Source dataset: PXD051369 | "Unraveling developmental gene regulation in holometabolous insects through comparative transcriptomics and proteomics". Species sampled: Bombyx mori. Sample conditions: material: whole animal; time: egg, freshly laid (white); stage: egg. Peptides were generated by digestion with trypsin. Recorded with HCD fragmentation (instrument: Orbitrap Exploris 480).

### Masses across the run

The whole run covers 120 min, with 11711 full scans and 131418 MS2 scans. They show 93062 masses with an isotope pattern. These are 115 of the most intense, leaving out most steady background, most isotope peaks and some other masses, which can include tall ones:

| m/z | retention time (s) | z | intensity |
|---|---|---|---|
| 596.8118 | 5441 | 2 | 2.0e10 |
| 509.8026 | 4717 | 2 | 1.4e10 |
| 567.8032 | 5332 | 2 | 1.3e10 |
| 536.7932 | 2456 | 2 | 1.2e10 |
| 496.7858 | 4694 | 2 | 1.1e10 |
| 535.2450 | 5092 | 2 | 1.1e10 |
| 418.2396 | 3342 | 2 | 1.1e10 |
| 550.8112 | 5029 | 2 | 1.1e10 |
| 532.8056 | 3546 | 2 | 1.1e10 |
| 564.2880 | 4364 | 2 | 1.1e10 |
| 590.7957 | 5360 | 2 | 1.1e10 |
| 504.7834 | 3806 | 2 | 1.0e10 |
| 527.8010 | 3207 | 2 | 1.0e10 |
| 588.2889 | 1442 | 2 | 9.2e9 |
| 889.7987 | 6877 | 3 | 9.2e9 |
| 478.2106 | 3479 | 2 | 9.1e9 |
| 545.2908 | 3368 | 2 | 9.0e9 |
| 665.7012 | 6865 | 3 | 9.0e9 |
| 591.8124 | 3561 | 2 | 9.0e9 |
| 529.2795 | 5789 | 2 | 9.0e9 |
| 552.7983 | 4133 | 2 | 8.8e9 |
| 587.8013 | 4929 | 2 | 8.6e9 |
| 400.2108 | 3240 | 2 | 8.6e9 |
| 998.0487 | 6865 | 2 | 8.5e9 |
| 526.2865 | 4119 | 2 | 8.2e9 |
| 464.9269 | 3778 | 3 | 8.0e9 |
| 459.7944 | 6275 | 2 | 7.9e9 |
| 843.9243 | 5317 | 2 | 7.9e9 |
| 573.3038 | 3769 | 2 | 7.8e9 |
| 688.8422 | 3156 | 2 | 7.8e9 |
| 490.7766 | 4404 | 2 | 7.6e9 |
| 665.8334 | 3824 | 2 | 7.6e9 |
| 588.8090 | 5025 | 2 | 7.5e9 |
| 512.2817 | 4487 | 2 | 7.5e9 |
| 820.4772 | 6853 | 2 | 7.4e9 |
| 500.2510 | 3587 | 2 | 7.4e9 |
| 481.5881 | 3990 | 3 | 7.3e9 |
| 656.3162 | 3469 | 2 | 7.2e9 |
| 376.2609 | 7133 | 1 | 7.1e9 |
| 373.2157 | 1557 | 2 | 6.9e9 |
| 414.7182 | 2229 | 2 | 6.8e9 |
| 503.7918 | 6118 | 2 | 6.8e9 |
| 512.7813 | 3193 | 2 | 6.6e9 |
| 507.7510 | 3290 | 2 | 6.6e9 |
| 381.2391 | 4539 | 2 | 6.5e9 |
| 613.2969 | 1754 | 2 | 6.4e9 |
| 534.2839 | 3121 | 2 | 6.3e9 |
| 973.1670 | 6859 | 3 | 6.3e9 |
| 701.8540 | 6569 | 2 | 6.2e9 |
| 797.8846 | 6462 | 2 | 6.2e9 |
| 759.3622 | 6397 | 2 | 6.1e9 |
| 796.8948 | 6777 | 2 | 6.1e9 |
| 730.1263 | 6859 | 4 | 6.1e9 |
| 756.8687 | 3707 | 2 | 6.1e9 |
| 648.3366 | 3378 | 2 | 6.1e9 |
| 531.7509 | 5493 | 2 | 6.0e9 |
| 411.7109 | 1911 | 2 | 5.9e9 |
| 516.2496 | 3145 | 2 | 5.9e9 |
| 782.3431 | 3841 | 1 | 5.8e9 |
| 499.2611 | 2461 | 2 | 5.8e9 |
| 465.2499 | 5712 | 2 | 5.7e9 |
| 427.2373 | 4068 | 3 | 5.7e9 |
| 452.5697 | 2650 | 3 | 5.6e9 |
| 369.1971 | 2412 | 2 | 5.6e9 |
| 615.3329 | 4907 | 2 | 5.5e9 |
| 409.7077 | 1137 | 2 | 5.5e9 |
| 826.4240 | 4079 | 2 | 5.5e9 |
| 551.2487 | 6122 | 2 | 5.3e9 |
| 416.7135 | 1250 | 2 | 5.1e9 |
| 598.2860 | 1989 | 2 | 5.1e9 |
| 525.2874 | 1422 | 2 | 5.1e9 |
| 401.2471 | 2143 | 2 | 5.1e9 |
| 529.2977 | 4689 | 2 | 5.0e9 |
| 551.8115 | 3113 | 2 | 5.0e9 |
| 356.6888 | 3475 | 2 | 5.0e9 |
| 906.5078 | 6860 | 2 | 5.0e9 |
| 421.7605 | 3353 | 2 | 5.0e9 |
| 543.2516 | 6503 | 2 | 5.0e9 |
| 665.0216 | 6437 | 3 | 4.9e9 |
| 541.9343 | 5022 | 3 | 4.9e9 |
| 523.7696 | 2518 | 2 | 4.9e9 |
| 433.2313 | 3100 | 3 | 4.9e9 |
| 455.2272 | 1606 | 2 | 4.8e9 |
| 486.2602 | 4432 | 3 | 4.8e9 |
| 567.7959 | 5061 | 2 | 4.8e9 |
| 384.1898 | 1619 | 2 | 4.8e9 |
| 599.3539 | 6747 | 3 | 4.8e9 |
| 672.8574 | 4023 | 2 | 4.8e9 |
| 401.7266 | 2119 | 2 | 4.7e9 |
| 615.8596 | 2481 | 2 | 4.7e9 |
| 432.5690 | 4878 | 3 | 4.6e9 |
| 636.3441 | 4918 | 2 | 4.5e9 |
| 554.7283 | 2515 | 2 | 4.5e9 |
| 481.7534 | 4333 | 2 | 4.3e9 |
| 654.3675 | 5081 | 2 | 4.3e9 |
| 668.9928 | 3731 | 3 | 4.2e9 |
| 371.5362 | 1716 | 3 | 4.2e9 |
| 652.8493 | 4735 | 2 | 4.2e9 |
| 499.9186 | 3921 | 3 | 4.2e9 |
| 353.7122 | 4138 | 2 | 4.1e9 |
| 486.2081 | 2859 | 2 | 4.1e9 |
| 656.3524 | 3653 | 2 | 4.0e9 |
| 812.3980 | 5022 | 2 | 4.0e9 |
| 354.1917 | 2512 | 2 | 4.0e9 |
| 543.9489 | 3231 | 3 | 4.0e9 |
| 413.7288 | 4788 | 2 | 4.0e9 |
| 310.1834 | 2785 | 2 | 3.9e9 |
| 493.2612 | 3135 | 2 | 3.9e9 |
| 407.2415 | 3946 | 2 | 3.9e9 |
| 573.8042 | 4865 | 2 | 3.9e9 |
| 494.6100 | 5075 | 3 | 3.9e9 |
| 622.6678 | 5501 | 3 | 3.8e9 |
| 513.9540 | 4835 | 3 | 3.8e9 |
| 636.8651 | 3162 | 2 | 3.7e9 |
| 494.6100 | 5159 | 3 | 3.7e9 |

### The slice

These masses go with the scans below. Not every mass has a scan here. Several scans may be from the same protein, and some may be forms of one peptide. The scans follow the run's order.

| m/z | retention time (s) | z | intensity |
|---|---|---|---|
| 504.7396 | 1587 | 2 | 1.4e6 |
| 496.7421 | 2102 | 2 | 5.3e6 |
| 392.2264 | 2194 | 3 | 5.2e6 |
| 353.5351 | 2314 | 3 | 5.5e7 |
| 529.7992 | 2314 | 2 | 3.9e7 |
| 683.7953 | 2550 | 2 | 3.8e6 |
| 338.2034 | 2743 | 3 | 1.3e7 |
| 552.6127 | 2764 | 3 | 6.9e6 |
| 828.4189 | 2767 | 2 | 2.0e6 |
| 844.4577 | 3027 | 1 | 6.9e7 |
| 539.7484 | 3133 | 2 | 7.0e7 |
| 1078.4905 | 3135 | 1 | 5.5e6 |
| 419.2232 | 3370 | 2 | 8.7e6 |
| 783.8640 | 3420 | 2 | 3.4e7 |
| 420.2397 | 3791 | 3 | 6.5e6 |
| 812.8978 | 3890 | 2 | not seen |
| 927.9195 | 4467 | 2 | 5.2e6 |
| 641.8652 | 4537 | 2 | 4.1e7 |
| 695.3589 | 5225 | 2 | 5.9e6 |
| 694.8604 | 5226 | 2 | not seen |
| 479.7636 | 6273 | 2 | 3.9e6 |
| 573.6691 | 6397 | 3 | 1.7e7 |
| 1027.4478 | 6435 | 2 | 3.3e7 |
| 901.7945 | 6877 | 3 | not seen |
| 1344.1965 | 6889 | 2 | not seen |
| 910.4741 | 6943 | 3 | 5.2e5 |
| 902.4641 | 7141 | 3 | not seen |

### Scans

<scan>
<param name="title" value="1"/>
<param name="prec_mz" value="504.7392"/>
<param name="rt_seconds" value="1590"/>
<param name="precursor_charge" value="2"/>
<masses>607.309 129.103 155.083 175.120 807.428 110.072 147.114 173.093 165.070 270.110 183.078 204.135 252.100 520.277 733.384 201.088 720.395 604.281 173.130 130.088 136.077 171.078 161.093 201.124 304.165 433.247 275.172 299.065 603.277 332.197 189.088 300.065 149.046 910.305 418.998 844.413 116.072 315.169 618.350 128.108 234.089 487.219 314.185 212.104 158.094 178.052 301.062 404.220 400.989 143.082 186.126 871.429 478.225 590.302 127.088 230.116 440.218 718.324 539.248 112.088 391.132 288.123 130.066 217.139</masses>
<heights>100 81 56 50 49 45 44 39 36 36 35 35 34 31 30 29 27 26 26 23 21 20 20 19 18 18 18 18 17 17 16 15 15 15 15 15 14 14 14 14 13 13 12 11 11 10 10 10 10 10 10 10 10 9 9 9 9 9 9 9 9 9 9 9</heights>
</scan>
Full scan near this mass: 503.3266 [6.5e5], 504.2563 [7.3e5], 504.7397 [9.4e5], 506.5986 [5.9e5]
Identified fragments: y1-H2O 129.103; y1-NH3 130.088; y1 147.114; y2-NH3 201.124; b2-CH4SO 212.104; y3 275.172; b3 391.132; y4 404.220; b4-CH4SO 440.218; y6 618.350; y7 733.384; y8-NH3 844.413
Proposed sequence: M[Oxidation]QDLTEGAK, 0.90
Protein: Eukaryotic translation initiation factor 5 (733088, Q0ZB74)

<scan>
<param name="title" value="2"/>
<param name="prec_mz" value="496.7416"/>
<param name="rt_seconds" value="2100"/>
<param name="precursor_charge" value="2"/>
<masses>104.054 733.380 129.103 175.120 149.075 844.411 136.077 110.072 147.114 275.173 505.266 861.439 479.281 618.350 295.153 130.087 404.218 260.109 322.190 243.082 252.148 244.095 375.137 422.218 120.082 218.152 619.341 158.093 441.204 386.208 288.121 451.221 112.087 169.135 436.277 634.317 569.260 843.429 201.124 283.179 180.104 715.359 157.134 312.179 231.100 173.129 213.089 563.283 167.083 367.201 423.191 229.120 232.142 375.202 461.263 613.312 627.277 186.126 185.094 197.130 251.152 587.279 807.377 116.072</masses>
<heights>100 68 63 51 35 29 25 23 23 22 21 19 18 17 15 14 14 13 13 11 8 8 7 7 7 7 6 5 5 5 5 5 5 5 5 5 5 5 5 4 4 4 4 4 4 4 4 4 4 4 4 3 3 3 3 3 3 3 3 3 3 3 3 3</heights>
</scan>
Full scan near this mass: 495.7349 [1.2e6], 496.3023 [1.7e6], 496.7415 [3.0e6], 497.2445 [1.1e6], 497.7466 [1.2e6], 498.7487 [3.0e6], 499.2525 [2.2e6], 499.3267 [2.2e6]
Relative to scan 1, this peptide measures about 16.00 Da lighter. Shared peaks include that scan's y1, y3, y4, y6 and y7. Shifted by that mass: scan 1's b3 to 375.137.
Identified fragments: Imm-M 104.054; y1-H2O 129.103; y1-NH3 130.087; y1 147.114; y2-NH3 201.124; internal-TE-H2O 213.089; y2 218.152; internal-DL 229.120; internal-TE 231.100; b2-NH3 243.082; internal-QD 244.095; b2 260.109; y3 275.173; internal-TEG 288.121; b3 375.137; y4-H2O 386.208; y4 404.218; y8-H2O++ 422.218; y5 505.266; y6 618.350; y7 733.380; y8-H2O 843.429; y8-NH3 844.411; y8 861.439
Proposed sequence: MQDLTEGAK, 0.99
Protein: Eukaryotic translation initiation factor 5 (733088, Q0ZB74)

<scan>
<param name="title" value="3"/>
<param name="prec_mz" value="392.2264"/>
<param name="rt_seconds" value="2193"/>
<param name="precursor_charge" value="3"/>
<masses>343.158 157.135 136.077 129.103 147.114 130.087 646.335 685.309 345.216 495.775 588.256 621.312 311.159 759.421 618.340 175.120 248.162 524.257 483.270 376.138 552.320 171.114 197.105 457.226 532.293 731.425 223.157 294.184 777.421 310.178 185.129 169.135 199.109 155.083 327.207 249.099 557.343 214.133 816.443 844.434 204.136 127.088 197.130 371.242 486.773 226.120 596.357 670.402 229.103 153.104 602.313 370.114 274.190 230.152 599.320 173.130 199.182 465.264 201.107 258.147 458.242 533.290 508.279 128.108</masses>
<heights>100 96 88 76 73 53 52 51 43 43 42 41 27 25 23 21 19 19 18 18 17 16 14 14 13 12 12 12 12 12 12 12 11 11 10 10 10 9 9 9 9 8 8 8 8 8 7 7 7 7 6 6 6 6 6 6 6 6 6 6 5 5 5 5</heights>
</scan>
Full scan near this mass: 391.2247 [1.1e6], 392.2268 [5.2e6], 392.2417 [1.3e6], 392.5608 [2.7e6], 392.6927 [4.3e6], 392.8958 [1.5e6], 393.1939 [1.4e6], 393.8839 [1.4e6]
Identified fragments: y1-H2O 129.103; y1-NH3 130.087; Imm-Y 136.077; y1 147.114; a2 157.135; b2 185.129; y2-H2O 230.152; y2 248.162; y3-H2O 327.207; y3 345.216; y9-H2O++ 486.773; y9++ 495.775; y4 508.279; y10++ 552.320; y7 777.421
Proposed sequence: ALGRPATYPTK, 0.99
Protein: Eukaryotic translation initiation factor 5 (733088, Q0ZB74)

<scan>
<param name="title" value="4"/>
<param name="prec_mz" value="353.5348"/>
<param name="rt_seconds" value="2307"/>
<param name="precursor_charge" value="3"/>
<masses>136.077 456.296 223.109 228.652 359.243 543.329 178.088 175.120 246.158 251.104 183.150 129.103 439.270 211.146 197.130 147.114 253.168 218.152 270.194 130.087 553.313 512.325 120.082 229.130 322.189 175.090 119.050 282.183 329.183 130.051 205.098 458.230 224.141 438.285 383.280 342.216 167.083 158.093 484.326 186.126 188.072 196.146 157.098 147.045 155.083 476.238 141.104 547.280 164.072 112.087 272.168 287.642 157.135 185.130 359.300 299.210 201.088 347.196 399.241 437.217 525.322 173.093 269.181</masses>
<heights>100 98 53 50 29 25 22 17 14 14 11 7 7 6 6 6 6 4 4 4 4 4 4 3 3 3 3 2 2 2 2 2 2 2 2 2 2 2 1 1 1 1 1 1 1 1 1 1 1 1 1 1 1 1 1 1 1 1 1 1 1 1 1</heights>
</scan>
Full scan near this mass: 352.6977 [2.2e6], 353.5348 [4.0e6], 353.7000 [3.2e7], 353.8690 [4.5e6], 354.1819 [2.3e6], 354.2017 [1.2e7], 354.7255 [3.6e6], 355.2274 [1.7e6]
Identified fragments: Imm-R-NH3 112.087; y1-H2O 129.103; y1-NH3 130.087; y1 147.114; y2 218.152; b2-NH3 253.168; b2 270.194; y3-H2O 329.183; y3 347.196; b3 383.280; y4-H2O 458.230; y4 476.238; a4 484.326; b4 512.325; y5 547.280
Proposed sequence: LRLEAEEAK, 0.90
Protein: Phosphate carrier protein, mitochondrial (733022, Q1HPL2)

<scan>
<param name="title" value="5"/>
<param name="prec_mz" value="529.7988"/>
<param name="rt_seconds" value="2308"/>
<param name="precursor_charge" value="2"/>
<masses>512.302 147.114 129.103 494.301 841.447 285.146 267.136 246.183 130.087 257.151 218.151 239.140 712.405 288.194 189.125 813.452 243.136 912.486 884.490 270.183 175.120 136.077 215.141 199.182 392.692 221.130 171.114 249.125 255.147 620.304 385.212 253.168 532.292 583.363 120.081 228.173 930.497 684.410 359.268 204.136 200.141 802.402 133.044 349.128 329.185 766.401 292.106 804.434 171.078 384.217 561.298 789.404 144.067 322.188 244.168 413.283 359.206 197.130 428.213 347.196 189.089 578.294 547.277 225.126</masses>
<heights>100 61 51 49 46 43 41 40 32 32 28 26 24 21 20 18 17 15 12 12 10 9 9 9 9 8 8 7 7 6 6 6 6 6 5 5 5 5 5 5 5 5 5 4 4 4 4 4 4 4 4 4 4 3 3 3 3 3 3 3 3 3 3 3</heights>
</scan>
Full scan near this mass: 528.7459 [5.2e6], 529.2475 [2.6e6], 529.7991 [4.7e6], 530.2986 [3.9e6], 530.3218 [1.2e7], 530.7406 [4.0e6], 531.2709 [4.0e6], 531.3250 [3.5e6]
The same neutral mass as scan 4, at another charge and at about the same time. The peaks in common include scan 4's y1, y2, y3 and y5.
Identified fragments: y1-H2O 129.103; y1-NH3 130.087; y1 147.114; y2-H2O 200.141; y2 218.151; b2-NH3 253.168; y3-H2O 329.185; y3 347.196; y5 547.277; b5 583.363; a6 684.410; b6 712.405; y7 789.404; a7 813.452; b7 841.447; a8 884.490; b8 912.486
Proposed sequence: LRLEAEEAK, 0.99
Protein: Phosphate carrier protein, mitochondrial (733022, Q1HPL2)

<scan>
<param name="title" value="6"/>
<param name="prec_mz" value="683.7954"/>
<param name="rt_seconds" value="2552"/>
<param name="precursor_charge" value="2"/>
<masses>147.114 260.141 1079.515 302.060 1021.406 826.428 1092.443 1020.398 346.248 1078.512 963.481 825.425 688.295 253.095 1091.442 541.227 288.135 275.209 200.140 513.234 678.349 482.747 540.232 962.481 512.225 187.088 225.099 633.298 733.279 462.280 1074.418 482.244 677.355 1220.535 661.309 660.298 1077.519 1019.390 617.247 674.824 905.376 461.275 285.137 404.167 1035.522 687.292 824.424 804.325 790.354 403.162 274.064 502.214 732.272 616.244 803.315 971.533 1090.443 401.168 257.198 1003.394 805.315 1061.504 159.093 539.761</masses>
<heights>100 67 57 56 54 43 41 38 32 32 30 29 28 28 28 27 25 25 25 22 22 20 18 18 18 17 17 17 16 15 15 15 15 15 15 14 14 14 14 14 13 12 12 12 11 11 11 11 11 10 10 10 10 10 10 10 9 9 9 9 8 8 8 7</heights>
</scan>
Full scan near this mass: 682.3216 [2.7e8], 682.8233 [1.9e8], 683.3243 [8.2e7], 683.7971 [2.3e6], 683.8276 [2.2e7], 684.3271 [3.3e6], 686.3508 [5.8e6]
Identified fragments: nothing assigned
Proposed sequence: no peptide assigned

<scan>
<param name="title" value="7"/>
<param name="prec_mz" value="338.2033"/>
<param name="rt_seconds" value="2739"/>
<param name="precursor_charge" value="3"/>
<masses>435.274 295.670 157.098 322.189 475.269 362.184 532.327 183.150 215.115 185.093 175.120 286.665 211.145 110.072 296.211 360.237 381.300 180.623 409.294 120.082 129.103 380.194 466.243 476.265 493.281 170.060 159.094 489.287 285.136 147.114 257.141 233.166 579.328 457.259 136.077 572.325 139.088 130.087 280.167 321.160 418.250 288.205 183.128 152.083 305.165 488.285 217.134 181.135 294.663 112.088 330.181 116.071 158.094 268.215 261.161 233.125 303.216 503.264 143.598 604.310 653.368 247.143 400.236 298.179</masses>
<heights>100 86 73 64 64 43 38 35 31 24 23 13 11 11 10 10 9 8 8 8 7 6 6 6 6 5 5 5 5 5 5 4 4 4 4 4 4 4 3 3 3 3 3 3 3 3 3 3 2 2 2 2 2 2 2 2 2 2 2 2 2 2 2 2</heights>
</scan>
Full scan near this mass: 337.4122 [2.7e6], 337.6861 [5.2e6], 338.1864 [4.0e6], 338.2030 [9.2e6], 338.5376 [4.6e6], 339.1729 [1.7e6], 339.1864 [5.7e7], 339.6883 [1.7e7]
Identified fragments: nothing assigned
Proposed sequence: unassigned

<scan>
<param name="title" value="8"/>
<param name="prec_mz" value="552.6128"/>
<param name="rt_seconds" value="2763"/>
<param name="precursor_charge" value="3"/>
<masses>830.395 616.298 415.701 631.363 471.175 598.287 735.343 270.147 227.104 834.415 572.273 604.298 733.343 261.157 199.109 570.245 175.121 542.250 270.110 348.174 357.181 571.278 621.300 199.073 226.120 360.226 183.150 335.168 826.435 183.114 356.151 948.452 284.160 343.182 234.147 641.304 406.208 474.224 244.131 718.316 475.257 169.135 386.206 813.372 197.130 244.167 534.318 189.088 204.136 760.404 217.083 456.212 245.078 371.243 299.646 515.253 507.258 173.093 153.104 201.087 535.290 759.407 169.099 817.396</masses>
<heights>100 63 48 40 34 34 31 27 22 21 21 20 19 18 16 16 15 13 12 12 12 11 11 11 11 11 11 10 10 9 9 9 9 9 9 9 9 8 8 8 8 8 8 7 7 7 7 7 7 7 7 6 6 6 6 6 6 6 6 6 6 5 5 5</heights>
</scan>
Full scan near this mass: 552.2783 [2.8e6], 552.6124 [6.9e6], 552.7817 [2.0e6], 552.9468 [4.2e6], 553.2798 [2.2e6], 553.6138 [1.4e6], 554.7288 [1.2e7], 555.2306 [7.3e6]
Identified fragments: internal-TP 199.109; internal-DE-CO 217.083; internal-PE 227.104; y2-NH3 244.131; internal-DE 245.078; y2 261.157; b6-H2O++ 299.646; b7-H2O++ 348.174; b7++ 357.181; y3 360.226; b4 386.206; y7++ 415.701; internal-PEED 471.175; internal-KDET 474.224; y4 475.257; b5 515.253; internal-PEEDV 570.245; b6-H2O 598.287; y5 604.298; b6 616.298; y6 733.343; y7-NH3 813.372; b8 826.435; y7 830.395
Proposed sequence: AAKDETPLPEEDVNK, 0.99
Protein: Eukaryotic translation initiation factor 3 subunit H (Q9GV27)

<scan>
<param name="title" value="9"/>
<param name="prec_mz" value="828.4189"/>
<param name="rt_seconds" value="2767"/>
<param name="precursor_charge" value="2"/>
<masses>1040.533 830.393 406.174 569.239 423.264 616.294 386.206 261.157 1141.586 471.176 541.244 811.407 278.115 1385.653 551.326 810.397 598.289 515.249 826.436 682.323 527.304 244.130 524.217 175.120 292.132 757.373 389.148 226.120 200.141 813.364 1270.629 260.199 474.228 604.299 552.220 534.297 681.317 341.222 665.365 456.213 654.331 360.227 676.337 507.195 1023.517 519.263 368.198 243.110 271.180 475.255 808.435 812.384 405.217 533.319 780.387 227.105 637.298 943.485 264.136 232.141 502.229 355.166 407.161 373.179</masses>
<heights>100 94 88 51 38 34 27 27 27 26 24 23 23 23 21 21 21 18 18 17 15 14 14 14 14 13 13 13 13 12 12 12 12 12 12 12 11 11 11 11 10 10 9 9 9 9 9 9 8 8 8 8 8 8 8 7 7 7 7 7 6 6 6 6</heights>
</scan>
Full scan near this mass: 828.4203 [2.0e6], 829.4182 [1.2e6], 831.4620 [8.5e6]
The same neutral mass as scan 8, at another charge and at about the same time. Shared peaks include that scan's b5, b6, b8, y2, y3, y4, y5 and y7.
Identified fragments: internal-AK 200.141; internal-PE 227.105; y2-NH3 244.130; y2 261.157; b3 271.180; y3 360.227; b4-H2O 368.198; b4 386.206; internal-PEED 471.176; y4 475.255; b5 515.249; b6-H2O 598.289; y5 604.299; b6 616.294; internal-PLPEED 681.317; y13++ 757.373; y7-H2O 812.384; y7-NH3 813.364; b8 826.436; y7 830.393; y8 943.485; y9-NH3 1023.517; y9 1040.533; y10 1141.586; y11 1270.629; y12 1385.653
Proposed sequence: AAKDETPLPEEDVNK, 0.90
Protein: Eukaryotic translation initiation factor 3 subunit H (Q9GV27)

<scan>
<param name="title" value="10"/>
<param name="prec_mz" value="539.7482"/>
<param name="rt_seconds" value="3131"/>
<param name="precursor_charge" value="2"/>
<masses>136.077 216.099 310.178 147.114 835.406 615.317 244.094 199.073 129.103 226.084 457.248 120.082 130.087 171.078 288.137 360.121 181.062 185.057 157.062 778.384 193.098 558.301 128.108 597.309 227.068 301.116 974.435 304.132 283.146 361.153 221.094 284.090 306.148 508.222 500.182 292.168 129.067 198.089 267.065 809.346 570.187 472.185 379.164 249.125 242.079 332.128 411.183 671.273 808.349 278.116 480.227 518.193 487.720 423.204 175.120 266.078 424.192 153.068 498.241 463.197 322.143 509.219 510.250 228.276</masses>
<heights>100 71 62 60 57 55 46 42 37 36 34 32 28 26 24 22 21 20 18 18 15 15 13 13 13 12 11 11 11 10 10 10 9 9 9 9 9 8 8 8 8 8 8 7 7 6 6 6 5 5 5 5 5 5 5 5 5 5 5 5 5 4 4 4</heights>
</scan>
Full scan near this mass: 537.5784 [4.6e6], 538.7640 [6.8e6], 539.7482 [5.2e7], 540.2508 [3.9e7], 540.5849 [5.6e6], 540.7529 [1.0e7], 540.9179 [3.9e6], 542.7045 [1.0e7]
Identified fragments: Imm-F 120.082; y1-H2O 129.103; y1-NH3 130.087; Imm-Y 136.077; y1 147.114; internal-GY-CO 193.098; a2 216.099; internal-GY 221.094; b2-H2O 226.084; b2-NH3 227.068; b2 244.094; internal-TF 249.125; internal-GYG 278.116; b3-NH3 284.090; internal-GTF-H2O 288.137; y2-H2O 292.168; b3 301.116; internal-YGT-H2O 304.132; internal-GTF 306.148; y2 310.178; internal-YGT 322.143; internal-GYGT 379.164; y3 457.248; y4 558.301; y5-H2O 597.309; y5 615.317; y6 778.384; y7 835.406
Proposed sequence: NEGYGTFYK, 0.99
Protein: Phosphate carrier protein, mitochondrial (733022, Q1HPL2)

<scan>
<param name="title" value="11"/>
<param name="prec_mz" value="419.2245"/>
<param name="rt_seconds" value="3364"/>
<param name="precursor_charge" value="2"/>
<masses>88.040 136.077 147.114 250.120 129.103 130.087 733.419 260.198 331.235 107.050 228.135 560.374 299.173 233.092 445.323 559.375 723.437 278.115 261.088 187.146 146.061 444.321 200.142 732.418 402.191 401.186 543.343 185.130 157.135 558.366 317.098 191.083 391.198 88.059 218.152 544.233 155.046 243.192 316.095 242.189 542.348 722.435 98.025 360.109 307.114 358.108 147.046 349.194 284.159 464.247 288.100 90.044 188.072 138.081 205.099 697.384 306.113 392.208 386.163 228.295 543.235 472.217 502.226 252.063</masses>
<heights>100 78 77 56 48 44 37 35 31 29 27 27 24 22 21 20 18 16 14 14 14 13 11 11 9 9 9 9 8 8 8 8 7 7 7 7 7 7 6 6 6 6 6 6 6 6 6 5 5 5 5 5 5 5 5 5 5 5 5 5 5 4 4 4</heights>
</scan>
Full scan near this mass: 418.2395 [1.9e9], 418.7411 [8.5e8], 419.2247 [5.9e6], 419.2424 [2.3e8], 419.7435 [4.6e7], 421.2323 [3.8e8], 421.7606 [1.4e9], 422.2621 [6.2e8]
Identified fragments: nothing assigned
Proposed sequence: unknown

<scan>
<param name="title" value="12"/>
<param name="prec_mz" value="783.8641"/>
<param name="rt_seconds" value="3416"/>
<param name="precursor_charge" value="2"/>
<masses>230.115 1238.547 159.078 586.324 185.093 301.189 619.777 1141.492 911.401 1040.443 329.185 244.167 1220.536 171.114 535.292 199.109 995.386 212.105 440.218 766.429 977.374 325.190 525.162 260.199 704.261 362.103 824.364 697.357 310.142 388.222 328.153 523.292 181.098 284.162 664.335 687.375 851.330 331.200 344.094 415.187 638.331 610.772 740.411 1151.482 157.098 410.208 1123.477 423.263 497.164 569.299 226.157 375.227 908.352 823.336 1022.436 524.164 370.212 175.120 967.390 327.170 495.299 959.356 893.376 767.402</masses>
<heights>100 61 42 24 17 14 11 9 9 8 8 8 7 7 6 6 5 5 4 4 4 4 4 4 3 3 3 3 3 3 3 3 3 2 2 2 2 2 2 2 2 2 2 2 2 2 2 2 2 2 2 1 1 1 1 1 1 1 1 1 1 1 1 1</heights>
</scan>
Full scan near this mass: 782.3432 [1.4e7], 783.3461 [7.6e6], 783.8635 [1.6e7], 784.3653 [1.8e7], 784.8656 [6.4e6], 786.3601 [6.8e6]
Identified fragments: internal-SP-CO 157.098; b2 159.078; internal-AV 171.114; internal-PT-H2O 181.098; internal-SP 185.093; internal-PT 199.109; b3-H2O 212.105; y2-H2O 226.157; b3 230.115; y2 244.167; a4 301.189; internal-PTE-H2O 310.142; internal-PTE 328.153; b4 329.185; y3 331.200; y4-H2O 370.212; y4 388.222; internal-PTES 415.187; y5 535.292; y11-H2O++ 610.772; y11++ 619.777; y6 664.335; internal-PTESC[Carbamidomethyl]E 704.261; y7 824.364; y8 911.401; y9-H2O 1022.436; y9 1040.443; y10-H2O 1123.477; y10 1141.492; y11-H2O 1220.536; y11 1238.547
Proposed sequence: SAAVPTESC[Carbamidomethyl]EFGSPK, 0.99
Protein: Phosphate carrier protein, mitochondrial (733022, Q1HPL2)

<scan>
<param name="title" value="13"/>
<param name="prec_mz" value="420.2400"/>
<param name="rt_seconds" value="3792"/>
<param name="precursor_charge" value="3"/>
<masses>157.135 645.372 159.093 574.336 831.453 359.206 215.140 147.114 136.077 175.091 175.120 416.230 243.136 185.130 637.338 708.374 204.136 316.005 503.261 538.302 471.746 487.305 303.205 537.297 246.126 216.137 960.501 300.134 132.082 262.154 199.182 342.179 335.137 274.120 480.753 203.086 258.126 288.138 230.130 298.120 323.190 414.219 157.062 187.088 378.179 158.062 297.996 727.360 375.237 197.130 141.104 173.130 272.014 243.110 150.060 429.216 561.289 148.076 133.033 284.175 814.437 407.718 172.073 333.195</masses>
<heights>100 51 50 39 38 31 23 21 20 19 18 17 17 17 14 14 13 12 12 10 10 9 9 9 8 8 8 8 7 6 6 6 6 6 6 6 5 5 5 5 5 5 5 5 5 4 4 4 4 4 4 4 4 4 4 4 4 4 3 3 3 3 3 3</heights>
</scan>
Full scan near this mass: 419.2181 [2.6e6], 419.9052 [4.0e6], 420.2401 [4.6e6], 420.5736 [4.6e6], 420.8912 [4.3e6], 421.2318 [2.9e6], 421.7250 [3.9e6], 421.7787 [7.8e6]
Identified fragments: a2 157.135; Imm-W 159.093; y1 175.120; b2 185.130; internal-LE-CO 215.140; internal-SK 216.137; internal-WA-CO 230.130; internal-LE 243.136; internal-WA 258.126; y2 262.154; y6++ 323.190; y3-NH3 342.179; y3 359.206; y7-NH3++ 407.718; y7++ 416.230; internal-LEW 429.216; y8-H2O++ 471.746; y8++ 480.753; y4 487.305; y9++ 537.297; y5 574.336; y6 645.372; y7 831.453; y8 960.501
Proposed sequence: AILEWASKPSR isolated at M+1, 0.99
Protein: Eukaryotic translation initiation factor 5 (733088, Q0ZB74)

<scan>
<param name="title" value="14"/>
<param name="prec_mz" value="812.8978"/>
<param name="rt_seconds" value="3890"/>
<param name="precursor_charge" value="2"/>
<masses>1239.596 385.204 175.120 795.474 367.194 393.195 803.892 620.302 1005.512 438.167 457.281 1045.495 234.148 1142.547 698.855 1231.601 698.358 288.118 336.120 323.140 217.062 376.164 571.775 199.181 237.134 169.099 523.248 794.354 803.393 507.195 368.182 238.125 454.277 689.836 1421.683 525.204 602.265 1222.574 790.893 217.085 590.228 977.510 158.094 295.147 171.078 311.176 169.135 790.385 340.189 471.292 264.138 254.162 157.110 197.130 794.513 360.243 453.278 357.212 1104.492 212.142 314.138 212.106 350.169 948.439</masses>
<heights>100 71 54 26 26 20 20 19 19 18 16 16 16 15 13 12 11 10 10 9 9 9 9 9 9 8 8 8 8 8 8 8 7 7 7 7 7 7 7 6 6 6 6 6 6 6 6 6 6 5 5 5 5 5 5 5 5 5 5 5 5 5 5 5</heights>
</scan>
Identified fragments: y1-H2O 157.110; y1-NH3 158.094; y1 175.120; internal-ES 217.085; internal-PR 254.162; internal-PES 314.138; a3 357.212; b3-H2O 367.194; b3-NH3 368.182; y3-NH3 376.164; b3 385.204; y3 393.195; y9++ 523.248; y10++ 571.775; y5-NH3 602.265; y11++ 620.302; y12-NH3++ 689.836; y12++ 698.358; y12++ 13C 698.855; precursor-H2O++ 803.393; precursor-NH3++ 803.892; y8 948.439; a9 977.510; b9 1005.512; y9 1045.495; y10 1142.547; y11-NH3 1222.574; b11 1231.601; y11 1239.596
Proposed sequence: MPRPPPPTMPESMR isolated at M+1, 0.99
Protein: Phosphate carrier protein, mitochondrial (733022, Q1HPL2)

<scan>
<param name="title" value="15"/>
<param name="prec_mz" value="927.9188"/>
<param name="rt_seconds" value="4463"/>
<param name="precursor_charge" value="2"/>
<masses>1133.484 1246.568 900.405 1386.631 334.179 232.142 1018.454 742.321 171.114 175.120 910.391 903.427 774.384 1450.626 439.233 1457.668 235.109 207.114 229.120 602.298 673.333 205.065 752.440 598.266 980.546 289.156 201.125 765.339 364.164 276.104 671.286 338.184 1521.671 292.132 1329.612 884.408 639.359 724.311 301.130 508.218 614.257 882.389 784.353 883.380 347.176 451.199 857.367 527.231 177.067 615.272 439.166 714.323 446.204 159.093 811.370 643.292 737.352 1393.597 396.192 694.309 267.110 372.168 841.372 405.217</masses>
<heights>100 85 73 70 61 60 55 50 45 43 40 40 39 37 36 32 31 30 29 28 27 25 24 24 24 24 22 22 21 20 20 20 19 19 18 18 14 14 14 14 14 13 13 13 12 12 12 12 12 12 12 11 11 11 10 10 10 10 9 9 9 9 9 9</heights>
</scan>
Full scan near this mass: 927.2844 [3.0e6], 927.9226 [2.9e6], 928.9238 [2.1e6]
Identified fragments: b2 171.114; y1 175.120; internal-LD-CO 201.125; internal-GM[Oxidation] 205.065; internal-AY-CO 207.114; internal-LD 229.120; internal-AY 235.109; internal-AGM[Oxidation] 276.104; internal-YAG 292.132; b3 334.179; y2 338.184; b4 405.217; internal-YAGM[Oxidation] 439.166; y3 439.233; y4 602.298; y10-NH3++ 615.272; y5 673.333; y6 774.384; y7 903.427; y8 1018.454; y9 1133.484; y10 1246.568; y11-CH4SO 1329.612; y12-CH4SO 1386.631; y11 1393.597; y12 1450.626; y13-CH4SO 1457.668; y13 1521.671
Proposed sequence: VAYAGM[Oxidation]LDDETAYTYR, 0.99
Protein: Phosphate carrier protein, mitochondrial (733022, Q1HPL2)

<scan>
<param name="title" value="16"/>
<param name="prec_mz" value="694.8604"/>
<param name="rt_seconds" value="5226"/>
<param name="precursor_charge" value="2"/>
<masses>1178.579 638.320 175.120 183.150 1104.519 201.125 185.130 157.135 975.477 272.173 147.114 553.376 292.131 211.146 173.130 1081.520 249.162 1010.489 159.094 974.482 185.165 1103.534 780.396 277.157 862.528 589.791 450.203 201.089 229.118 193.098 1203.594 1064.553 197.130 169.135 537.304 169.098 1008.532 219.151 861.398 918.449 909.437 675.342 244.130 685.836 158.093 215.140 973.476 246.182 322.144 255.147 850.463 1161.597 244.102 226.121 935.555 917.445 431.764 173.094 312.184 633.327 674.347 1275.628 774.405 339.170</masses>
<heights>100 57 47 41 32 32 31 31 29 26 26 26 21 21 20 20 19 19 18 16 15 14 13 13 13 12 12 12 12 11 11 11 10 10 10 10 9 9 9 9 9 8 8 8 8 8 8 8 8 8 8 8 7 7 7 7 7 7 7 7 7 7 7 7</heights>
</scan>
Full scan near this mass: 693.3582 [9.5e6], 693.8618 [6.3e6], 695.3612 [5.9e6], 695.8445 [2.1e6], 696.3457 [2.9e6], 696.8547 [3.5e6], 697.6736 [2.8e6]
Identified fragments: y1-NH3 158.093; y1 175.120; a2 183.150; b2 211.146; y10++ 589.791; y5 633.327; y11++ 638.320; y6 780.396; y7 909.437; y8 1010.489; y9 1081.520; y10 1178.579; y11 1275.628
Proposed sequence: LPPATEFEESLR, 0.99
Protein: Ras GTPase-activating-like protein IQGAP1 (A0A8R2G9Q5)

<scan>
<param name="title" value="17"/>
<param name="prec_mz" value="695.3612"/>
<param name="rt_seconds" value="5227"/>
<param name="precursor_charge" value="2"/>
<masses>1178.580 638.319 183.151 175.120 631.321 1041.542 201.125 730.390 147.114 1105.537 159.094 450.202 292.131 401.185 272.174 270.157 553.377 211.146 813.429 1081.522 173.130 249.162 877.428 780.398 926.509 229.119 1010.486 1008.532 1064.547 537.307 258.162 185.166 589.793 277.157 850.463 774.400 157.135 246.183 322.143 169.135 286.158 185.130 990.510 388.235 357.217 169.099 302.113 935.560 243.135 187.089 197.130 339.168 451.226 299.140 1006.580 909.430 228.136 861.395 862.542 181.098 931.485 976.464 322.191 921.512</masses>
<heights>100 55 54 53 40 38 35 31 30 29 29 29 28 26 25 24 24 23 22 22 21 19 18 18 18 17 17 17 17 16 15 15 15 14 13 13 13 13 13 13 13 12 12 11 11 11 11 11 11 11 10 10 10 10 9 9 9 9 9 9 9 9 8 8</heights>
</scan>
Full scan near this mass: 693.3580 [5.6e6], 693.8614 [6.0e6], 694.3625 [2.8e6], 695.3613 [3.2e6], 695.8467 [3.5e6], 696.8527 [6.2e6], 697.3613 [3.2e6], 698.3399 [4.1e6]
Identified fragments: y1 175.120; a2 183.151; b2 211.146; y10++ 589.793; y11++ 638.319; y6 780.398; y7 909.430; y8 1010.486; y9 1081.522; y10 1178.580
Proposed sequence: LPPATEFEESLR isolated at M+1, 0.99
Protein: Ras GTPase-activating-like protein IQGAP1 (A0A8R2G9Q5)

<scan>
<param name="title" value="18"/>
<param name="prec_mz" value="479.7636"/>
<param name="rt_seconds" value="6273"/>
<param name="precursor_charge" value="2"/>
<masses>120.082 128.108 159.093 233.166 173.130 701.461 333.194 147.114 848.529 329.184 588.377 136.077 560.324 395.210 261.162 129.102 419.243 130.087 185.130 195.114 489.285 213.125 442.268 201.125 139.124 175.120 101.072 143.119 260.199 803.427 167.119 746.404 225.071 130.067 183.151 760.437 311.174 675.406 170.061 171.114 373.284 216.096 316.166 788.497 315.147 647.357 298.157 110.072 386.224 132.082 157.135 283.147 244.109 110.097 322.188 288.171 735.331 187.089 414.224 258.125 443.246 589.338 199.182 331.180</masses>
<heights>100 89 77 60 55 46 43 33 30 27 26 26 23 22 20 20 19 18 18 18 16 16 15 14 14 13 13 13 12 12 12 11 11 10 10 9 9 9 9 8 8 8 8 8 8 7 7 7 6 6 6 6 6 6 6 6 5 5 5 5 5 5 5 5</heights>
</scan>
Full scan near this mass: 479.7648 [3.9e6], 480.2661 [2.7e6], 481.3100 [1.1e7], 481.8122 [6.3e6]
Identified fragments: a1 128.108; y1-H2O 129.102; y1-NH3 130.087; y1 147.114; Imm-W 159.093; a2 185.130; b2-H2O 195.114; b2 213.125; internal-GWA 315.147; y2-NH3 316.166; y2 333.194; y4 489.285; y5 560.324; y6 746.404; y7 803.427
Proposed sequence: [Acetyl]-LGWAGVWK, 0.85 / something else, 0.15
Protein: Phosphate carrier protein, mitochondrial (733022, Q1HPL2)

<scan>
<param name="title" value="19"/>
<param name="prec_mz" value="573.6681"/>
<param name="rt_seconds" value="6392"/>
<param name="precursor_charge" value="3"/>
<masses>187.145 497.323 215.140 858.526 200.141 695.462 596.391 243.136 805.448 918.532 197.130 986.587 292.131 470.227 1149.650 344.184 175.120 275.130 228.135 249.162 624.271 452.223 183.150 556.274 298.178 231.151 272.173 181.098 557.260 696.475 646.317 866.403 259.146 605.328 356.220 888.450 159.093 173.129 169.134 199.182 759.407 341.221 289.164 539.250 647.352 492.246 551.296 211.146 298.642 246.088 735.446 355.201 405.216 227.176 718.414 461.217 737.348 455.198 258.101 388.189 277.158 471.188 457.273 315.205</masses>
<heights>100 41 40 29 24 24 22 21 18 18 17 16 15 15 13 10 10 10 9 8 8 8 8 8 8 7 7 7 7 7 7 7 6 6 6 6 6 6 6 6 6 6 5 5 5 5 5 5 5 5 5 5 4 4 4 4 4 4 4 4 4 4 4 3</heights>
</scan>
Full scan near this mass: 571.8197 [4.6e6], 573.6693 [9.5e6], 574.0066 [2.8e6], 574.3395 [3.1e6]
Identified fragments: y1 175.120; a2 187.145; b2-H2O 197.130; internal-LL-CO 199.182; b2 215.140; internal-LL 227.176; internal-LE 243.136; y4++ 249.162; y2 272.173; internal-LY 277.158; internal-YQ 292.131; b3 344.184; internal-LEL 356.220; internal-LYQ 405.216; internal-YQY 455.198; b4 457.273; y4 497.323; y5 596.391; y6 695.462; y7 858.526; y8 986.587; y9 1149.650
Proposed sequence: TLELLYQYVVPKPR, 0.99
Protein: Phosphate carrier protein, mitochondrial (733022, Q1HPL2)

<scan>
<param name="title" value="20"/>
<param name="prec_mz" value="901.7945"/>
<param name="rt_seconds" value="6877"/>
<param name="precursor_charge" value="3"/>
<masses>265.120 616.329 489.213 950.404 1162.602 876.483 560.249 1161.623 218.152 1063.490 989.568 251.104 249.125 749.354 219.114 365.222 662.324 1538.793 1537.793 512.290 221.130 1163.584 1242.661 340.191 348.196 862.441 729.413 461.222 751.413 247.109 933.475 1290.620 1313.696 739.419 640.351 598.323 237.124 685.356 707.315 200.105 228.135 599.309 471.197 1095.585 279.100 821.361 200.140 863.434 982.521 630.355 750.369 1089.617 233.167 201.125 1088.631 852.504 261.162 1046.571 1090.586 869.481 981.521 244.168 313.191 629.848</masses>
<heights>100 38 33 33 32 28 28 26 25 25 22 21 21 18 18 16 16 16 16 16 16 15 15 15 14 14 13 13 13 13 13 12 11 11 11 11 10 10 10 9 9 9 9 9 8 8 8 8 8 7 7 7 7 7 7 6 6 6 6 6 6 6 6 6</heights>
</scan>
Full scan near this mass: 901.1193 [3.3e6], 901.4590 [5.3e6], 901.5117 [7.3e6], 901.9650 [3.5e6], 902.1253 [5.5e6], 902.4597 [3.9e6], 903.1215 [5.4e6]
Identified fragments: y2-H2O 200.140; y2-NH3 201.125; y2 218.152; a2 221.130; b2 249.125; b3 348.196; y6-CH4SO 598.323; y6 662.324; y7-CH4SO 685.356; y7 749.354; y8 862.441; y9-CH4SO 869.481; y9 933.475; y10 1046.571
Proposed sequence: TFVYLAASASAEFIADIALSPM[Oxidation]EAAK, 0.90
Protein: Phosphate carrier protein, mitochondrial (733022, Q1HPL2)

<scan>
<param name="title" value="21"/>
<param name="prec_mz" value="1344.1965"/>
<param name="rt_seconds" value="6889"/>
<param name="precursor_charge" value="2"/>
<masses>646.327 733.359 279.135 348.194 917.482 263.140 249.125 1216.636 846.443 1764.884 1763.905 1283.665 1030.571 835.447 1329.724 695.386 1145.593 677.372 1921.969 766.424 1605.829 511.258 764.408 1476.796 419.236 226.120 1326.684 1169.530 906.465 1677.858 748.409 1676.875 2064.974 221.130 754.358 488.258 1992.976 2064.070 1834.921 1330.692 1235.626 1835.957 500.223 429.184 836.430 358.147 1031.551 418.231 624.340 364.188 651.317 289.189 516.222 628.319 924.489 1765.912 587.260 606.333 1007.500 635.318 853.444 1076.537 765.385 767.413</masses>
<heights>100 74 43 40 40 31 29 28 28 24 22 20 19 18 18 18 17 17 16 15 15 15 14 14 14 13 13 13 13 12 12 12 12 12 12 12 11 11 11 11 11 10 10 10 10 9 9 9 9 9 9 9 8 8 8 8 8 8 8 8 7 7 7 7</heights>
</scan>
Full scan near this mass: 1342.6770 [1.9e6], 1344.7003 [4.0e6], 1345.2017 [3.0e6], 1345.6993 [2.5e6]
Against scan 20, this peptide measures about 15.98 Da lighter. Shared peaks include that scan's b2 and b3. Shifted by that mass: that scan's y6 to 646.327, y7 to 733.359, y8 to 846.443, y9 to 917.482, y10 to 1030.571.
Identified fragments: a2 221.130; b2 249.125; internal-VY 263.140; y3 289.189; b3 348.194; internal-PME 358.147; y4 418.231; internal-PMEA 429.184; internal-PMEAA 500.223; b4 511.258; b5-H2O 606.333; b5 624.340; y6-H2O 628.319; y6 646.327; b6-H2O 677.372; b6 695.386; y7 733.359; b7-H2O 748.409; b7 766.424; b8-H2O 835.447; y8 846.443; b8 853.444; b9-H2O 906.465; y9 917.482; b9 924.489; y10 1030.571; y11 1145.593; y12 1216.636; y13 1329.724; y14 1476.796; y15 1605.829; y16 1676.875; y17 1763.905; y18 1834.921; y19 1921.969; y20 1992.976; y21 2064.070
Proposed sequence: TFVYLAASASAEFIADIALSPMEAAK, 0.99
Protein: Phosphate carrier protein, mitochondrial (733022, Q1HPL2)

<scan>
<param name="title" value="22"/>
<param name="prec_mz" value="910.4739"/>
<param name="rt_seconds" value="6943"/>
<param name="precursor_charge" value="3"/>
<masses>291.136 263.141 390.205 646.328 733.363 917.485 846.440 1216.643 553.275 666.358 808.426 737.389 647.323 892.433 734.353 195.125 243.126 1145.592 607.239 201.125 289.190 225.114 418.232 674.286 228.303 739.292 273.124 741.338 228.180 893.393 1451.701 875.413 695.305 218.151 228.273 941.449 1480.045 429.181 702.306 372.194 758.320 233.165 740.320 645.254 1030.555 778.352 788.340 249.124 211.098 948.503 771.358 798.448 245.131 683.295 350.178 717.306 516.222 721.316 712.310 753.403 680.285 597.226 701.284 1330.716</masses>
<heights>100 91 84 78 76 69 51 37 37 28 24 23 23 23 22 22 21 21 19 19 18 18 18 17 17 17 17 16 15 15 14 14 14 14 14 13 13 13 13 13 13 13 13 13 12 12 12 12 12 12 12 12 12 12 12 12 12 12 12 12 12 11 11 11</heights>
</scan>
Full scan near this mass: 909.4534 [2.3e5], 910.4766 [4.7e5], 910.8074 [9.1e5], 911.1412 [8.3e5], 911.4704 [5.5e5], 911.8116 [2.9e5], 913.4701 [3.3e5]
Compared with scan 21, the neutral mass is about 42.02 Da heavier. The peaks in common include scan 21's y4, y6, y7, y8, y9, y10, y11 and y12. Moved by the same mass: that scan's b3 to 390.205, b4 to 553.275, b5 to 666.358.
Identified fragments: y2-NH3 201.125; y2 218.151; a2 263.141; b2-H2O 273.124; y3 289.190; b2 291.136; b3-H2O 372.194; b3 390.205; y4 418.232; internal-PMEA 429.181; b4 553.275; y6 646.328; b5 666.358; y7 733.363; b6 737.389; b7 808.426; y8 846.440; y9 917.485; b9-H2O 948.503; y10 1030.555; y11 1145.592; y12 1216.643
Proposed sequence: [Acetyl]-TFVYLAASASAEFIADIALSPMEAAK, 0.90
Protein: Phosphate carrier protein, mitochondrial (733022, Q1HPL2)

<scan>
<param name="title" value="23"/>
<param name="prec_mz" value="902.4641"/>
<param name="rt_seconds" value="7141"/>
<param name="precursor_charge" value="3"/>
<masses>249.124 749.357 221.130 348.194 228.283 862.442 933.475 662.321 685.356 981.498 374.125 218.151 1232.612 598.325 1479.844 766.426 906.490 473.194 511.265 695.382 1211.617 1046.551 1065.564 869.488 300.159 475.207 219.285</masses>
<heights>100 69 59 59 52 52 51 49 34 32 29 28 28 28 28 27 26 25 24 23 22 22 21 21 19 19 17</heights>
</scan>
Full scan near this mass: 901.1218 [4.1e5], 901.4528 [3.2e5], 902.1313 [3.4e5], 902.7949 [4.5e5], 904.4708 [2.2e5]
Identified fragments: y2 218.151; a2 221.130; b2 249.124; internal-IAD 300.159; b3 348.194; b4 511.265; y6-CH4SO 598.325; y6 662.321; y7-CH4SO 685.356; b6 695.382; y7 749.357; b7 766.426; y8 862.442; b9-H2O 906.490; y9 933.475; y10 1046.551; b12 1211.617; y12 1232.612
Proposed sequence: TFVYLAASASAEFIADIALSPM[Oxidation]EAAK isolated at M+2, 0.90 / TFVYLAASASAEFIADIALSP[Oxidation]MEAAK isolated at M+2, 0.05
Same sequence; the site is what is uncertain.
Protein: Phosphate carrier protein, mitochondrial (733022, Q1HPL2)

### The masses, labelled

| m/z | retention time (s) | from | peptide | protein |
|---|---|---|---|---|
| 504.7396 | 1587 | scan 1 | M[Oxidation]QDLTEGAK | Eukaryotic translation initiation factor 5 (Q0ZB74) |
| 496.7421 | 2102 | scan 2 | MQDLTEGAK | Eukaryotic translation initiation factor 5 (Q0ZB74) |
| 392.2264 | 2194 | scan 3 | ALGRPATYPTK | Eukaryotic translation initiation factor 5 (Q0ZB74) |
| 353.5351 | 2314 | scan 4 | LRLEAEEAK | Phosphate carrier protein, mitochondrial (Q1HPL2) |
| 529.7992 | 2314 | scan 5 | LRLEAEEAK | Phosphate carrier protein, mitochondrial (Q1HPL2) |
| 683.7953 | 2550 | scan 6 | unknown | - |
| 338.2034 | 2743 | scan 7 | unknown | - |
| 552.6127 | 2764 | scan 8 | AAKDETPLPEEDVNK | Eukaryotic translation initiation factor 3 subunit H (Q9GV27) |
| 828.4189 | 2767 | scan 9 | AAKDETPLPEEDVNK | Eukaryotic translation initiation factor 3 subunit H (Q9GV27) |
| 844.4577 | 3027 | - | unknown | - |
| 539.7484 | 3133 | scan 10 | NEGYGTFYK | Phosphate carrier protein, mitochondrial (Q1HPL2) |
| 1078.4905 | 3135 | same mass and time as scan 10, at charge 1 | NEGYGTFYK | Phosphate carrier protein, mitochondrial (Q1HPL2) |
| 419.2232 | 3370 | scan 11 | unknown | - |
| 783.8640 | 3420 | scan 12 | SAAVPTESC[Carbamidomethyl]EFGSPK | Phosphate carrier protein, mitochondrial (Q1HPL2) |
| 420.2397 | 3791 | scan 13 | AILEWASKPSR isolated at M+1 | Eukaryotic translation initiation factor 5 (Q0ZB74) |
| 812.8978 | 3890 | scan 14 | MPRPPPPTMPESMR isolated at M+1 | Phosphate carrier protein, mitochondrial (Q1HPL2) |
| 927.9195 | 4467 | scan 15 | VAYAGM[Oxidation]LDDETAYTYR | Phosphate carrier protein, mitochondrial (Q1HPL2) |
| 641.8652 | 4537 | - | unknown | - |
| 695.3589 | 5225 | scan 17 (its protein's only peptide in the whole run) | LPPATEFEESLR isolated at M+1 | Ras GTPase-activating-like protein IQGAP1 (A0A8R2G9Q5) (rests on one peptide) |
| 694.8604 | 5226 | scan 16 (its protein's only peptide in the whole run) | LPPATEFEESLR | Ras GTPase-activating-like protein IQGAP1 (A0A8R2G9Q5) (rests on one peptide) |
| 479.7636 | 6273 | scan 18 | [Acetyl]-LGWAGVWK | Phosphate carrier protein, mitochondrial (Q1HPL2) |
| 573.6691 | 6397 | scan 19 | TLELLYQYVVPKPR | Phosphate carrier protein, mitochondrial (Q1HPL2) |
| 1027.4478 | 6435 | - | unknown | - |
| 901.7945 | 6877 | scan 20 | TFVYLAASASAEFIADIALSPM[Oxidation]EAAK | Phosphate carrier protein, mitochondrial (Q1HPL2) |
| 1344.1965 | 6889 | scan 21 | TFVYLAASASAEFIADIALSPMEAAK | Phosphate carrier protein, mitochondrial (Q1HPL2) |
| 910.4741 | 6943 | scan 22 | [Acetyl]-TFVYLAASASAEFIADIALSPMEAAK | Phosphate carrier protein, mitochondrial (Q1HPL2) |
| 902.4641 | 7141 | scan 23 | TFVYLAASASAEFIADIALSPM[Oxidation]EAAK isolated at M+2 (site uncertain) | Phosphate carrier protein, mitochondrial (Q1HPL2) |

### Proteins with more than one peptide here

- Scans 1, 2, 3 and 13: 3 peptides of Eukaryotic translation initiation factor 5 (733088, Q0ZB74). These scans cover residues 46-56, 240-248 and 376-386 of its 463 residues.
- Scans 4, 5, 10, 12, 14, 15, 18, 19, 20, 21, 22 and 23: 8 peptides of Phosphate carrier protein, mitochondrial (733022, Q1HPL2). These scans cover residues 41-55, 138-179, 202-210, 233-246, 298-305 and 334-356 of its 358 residues.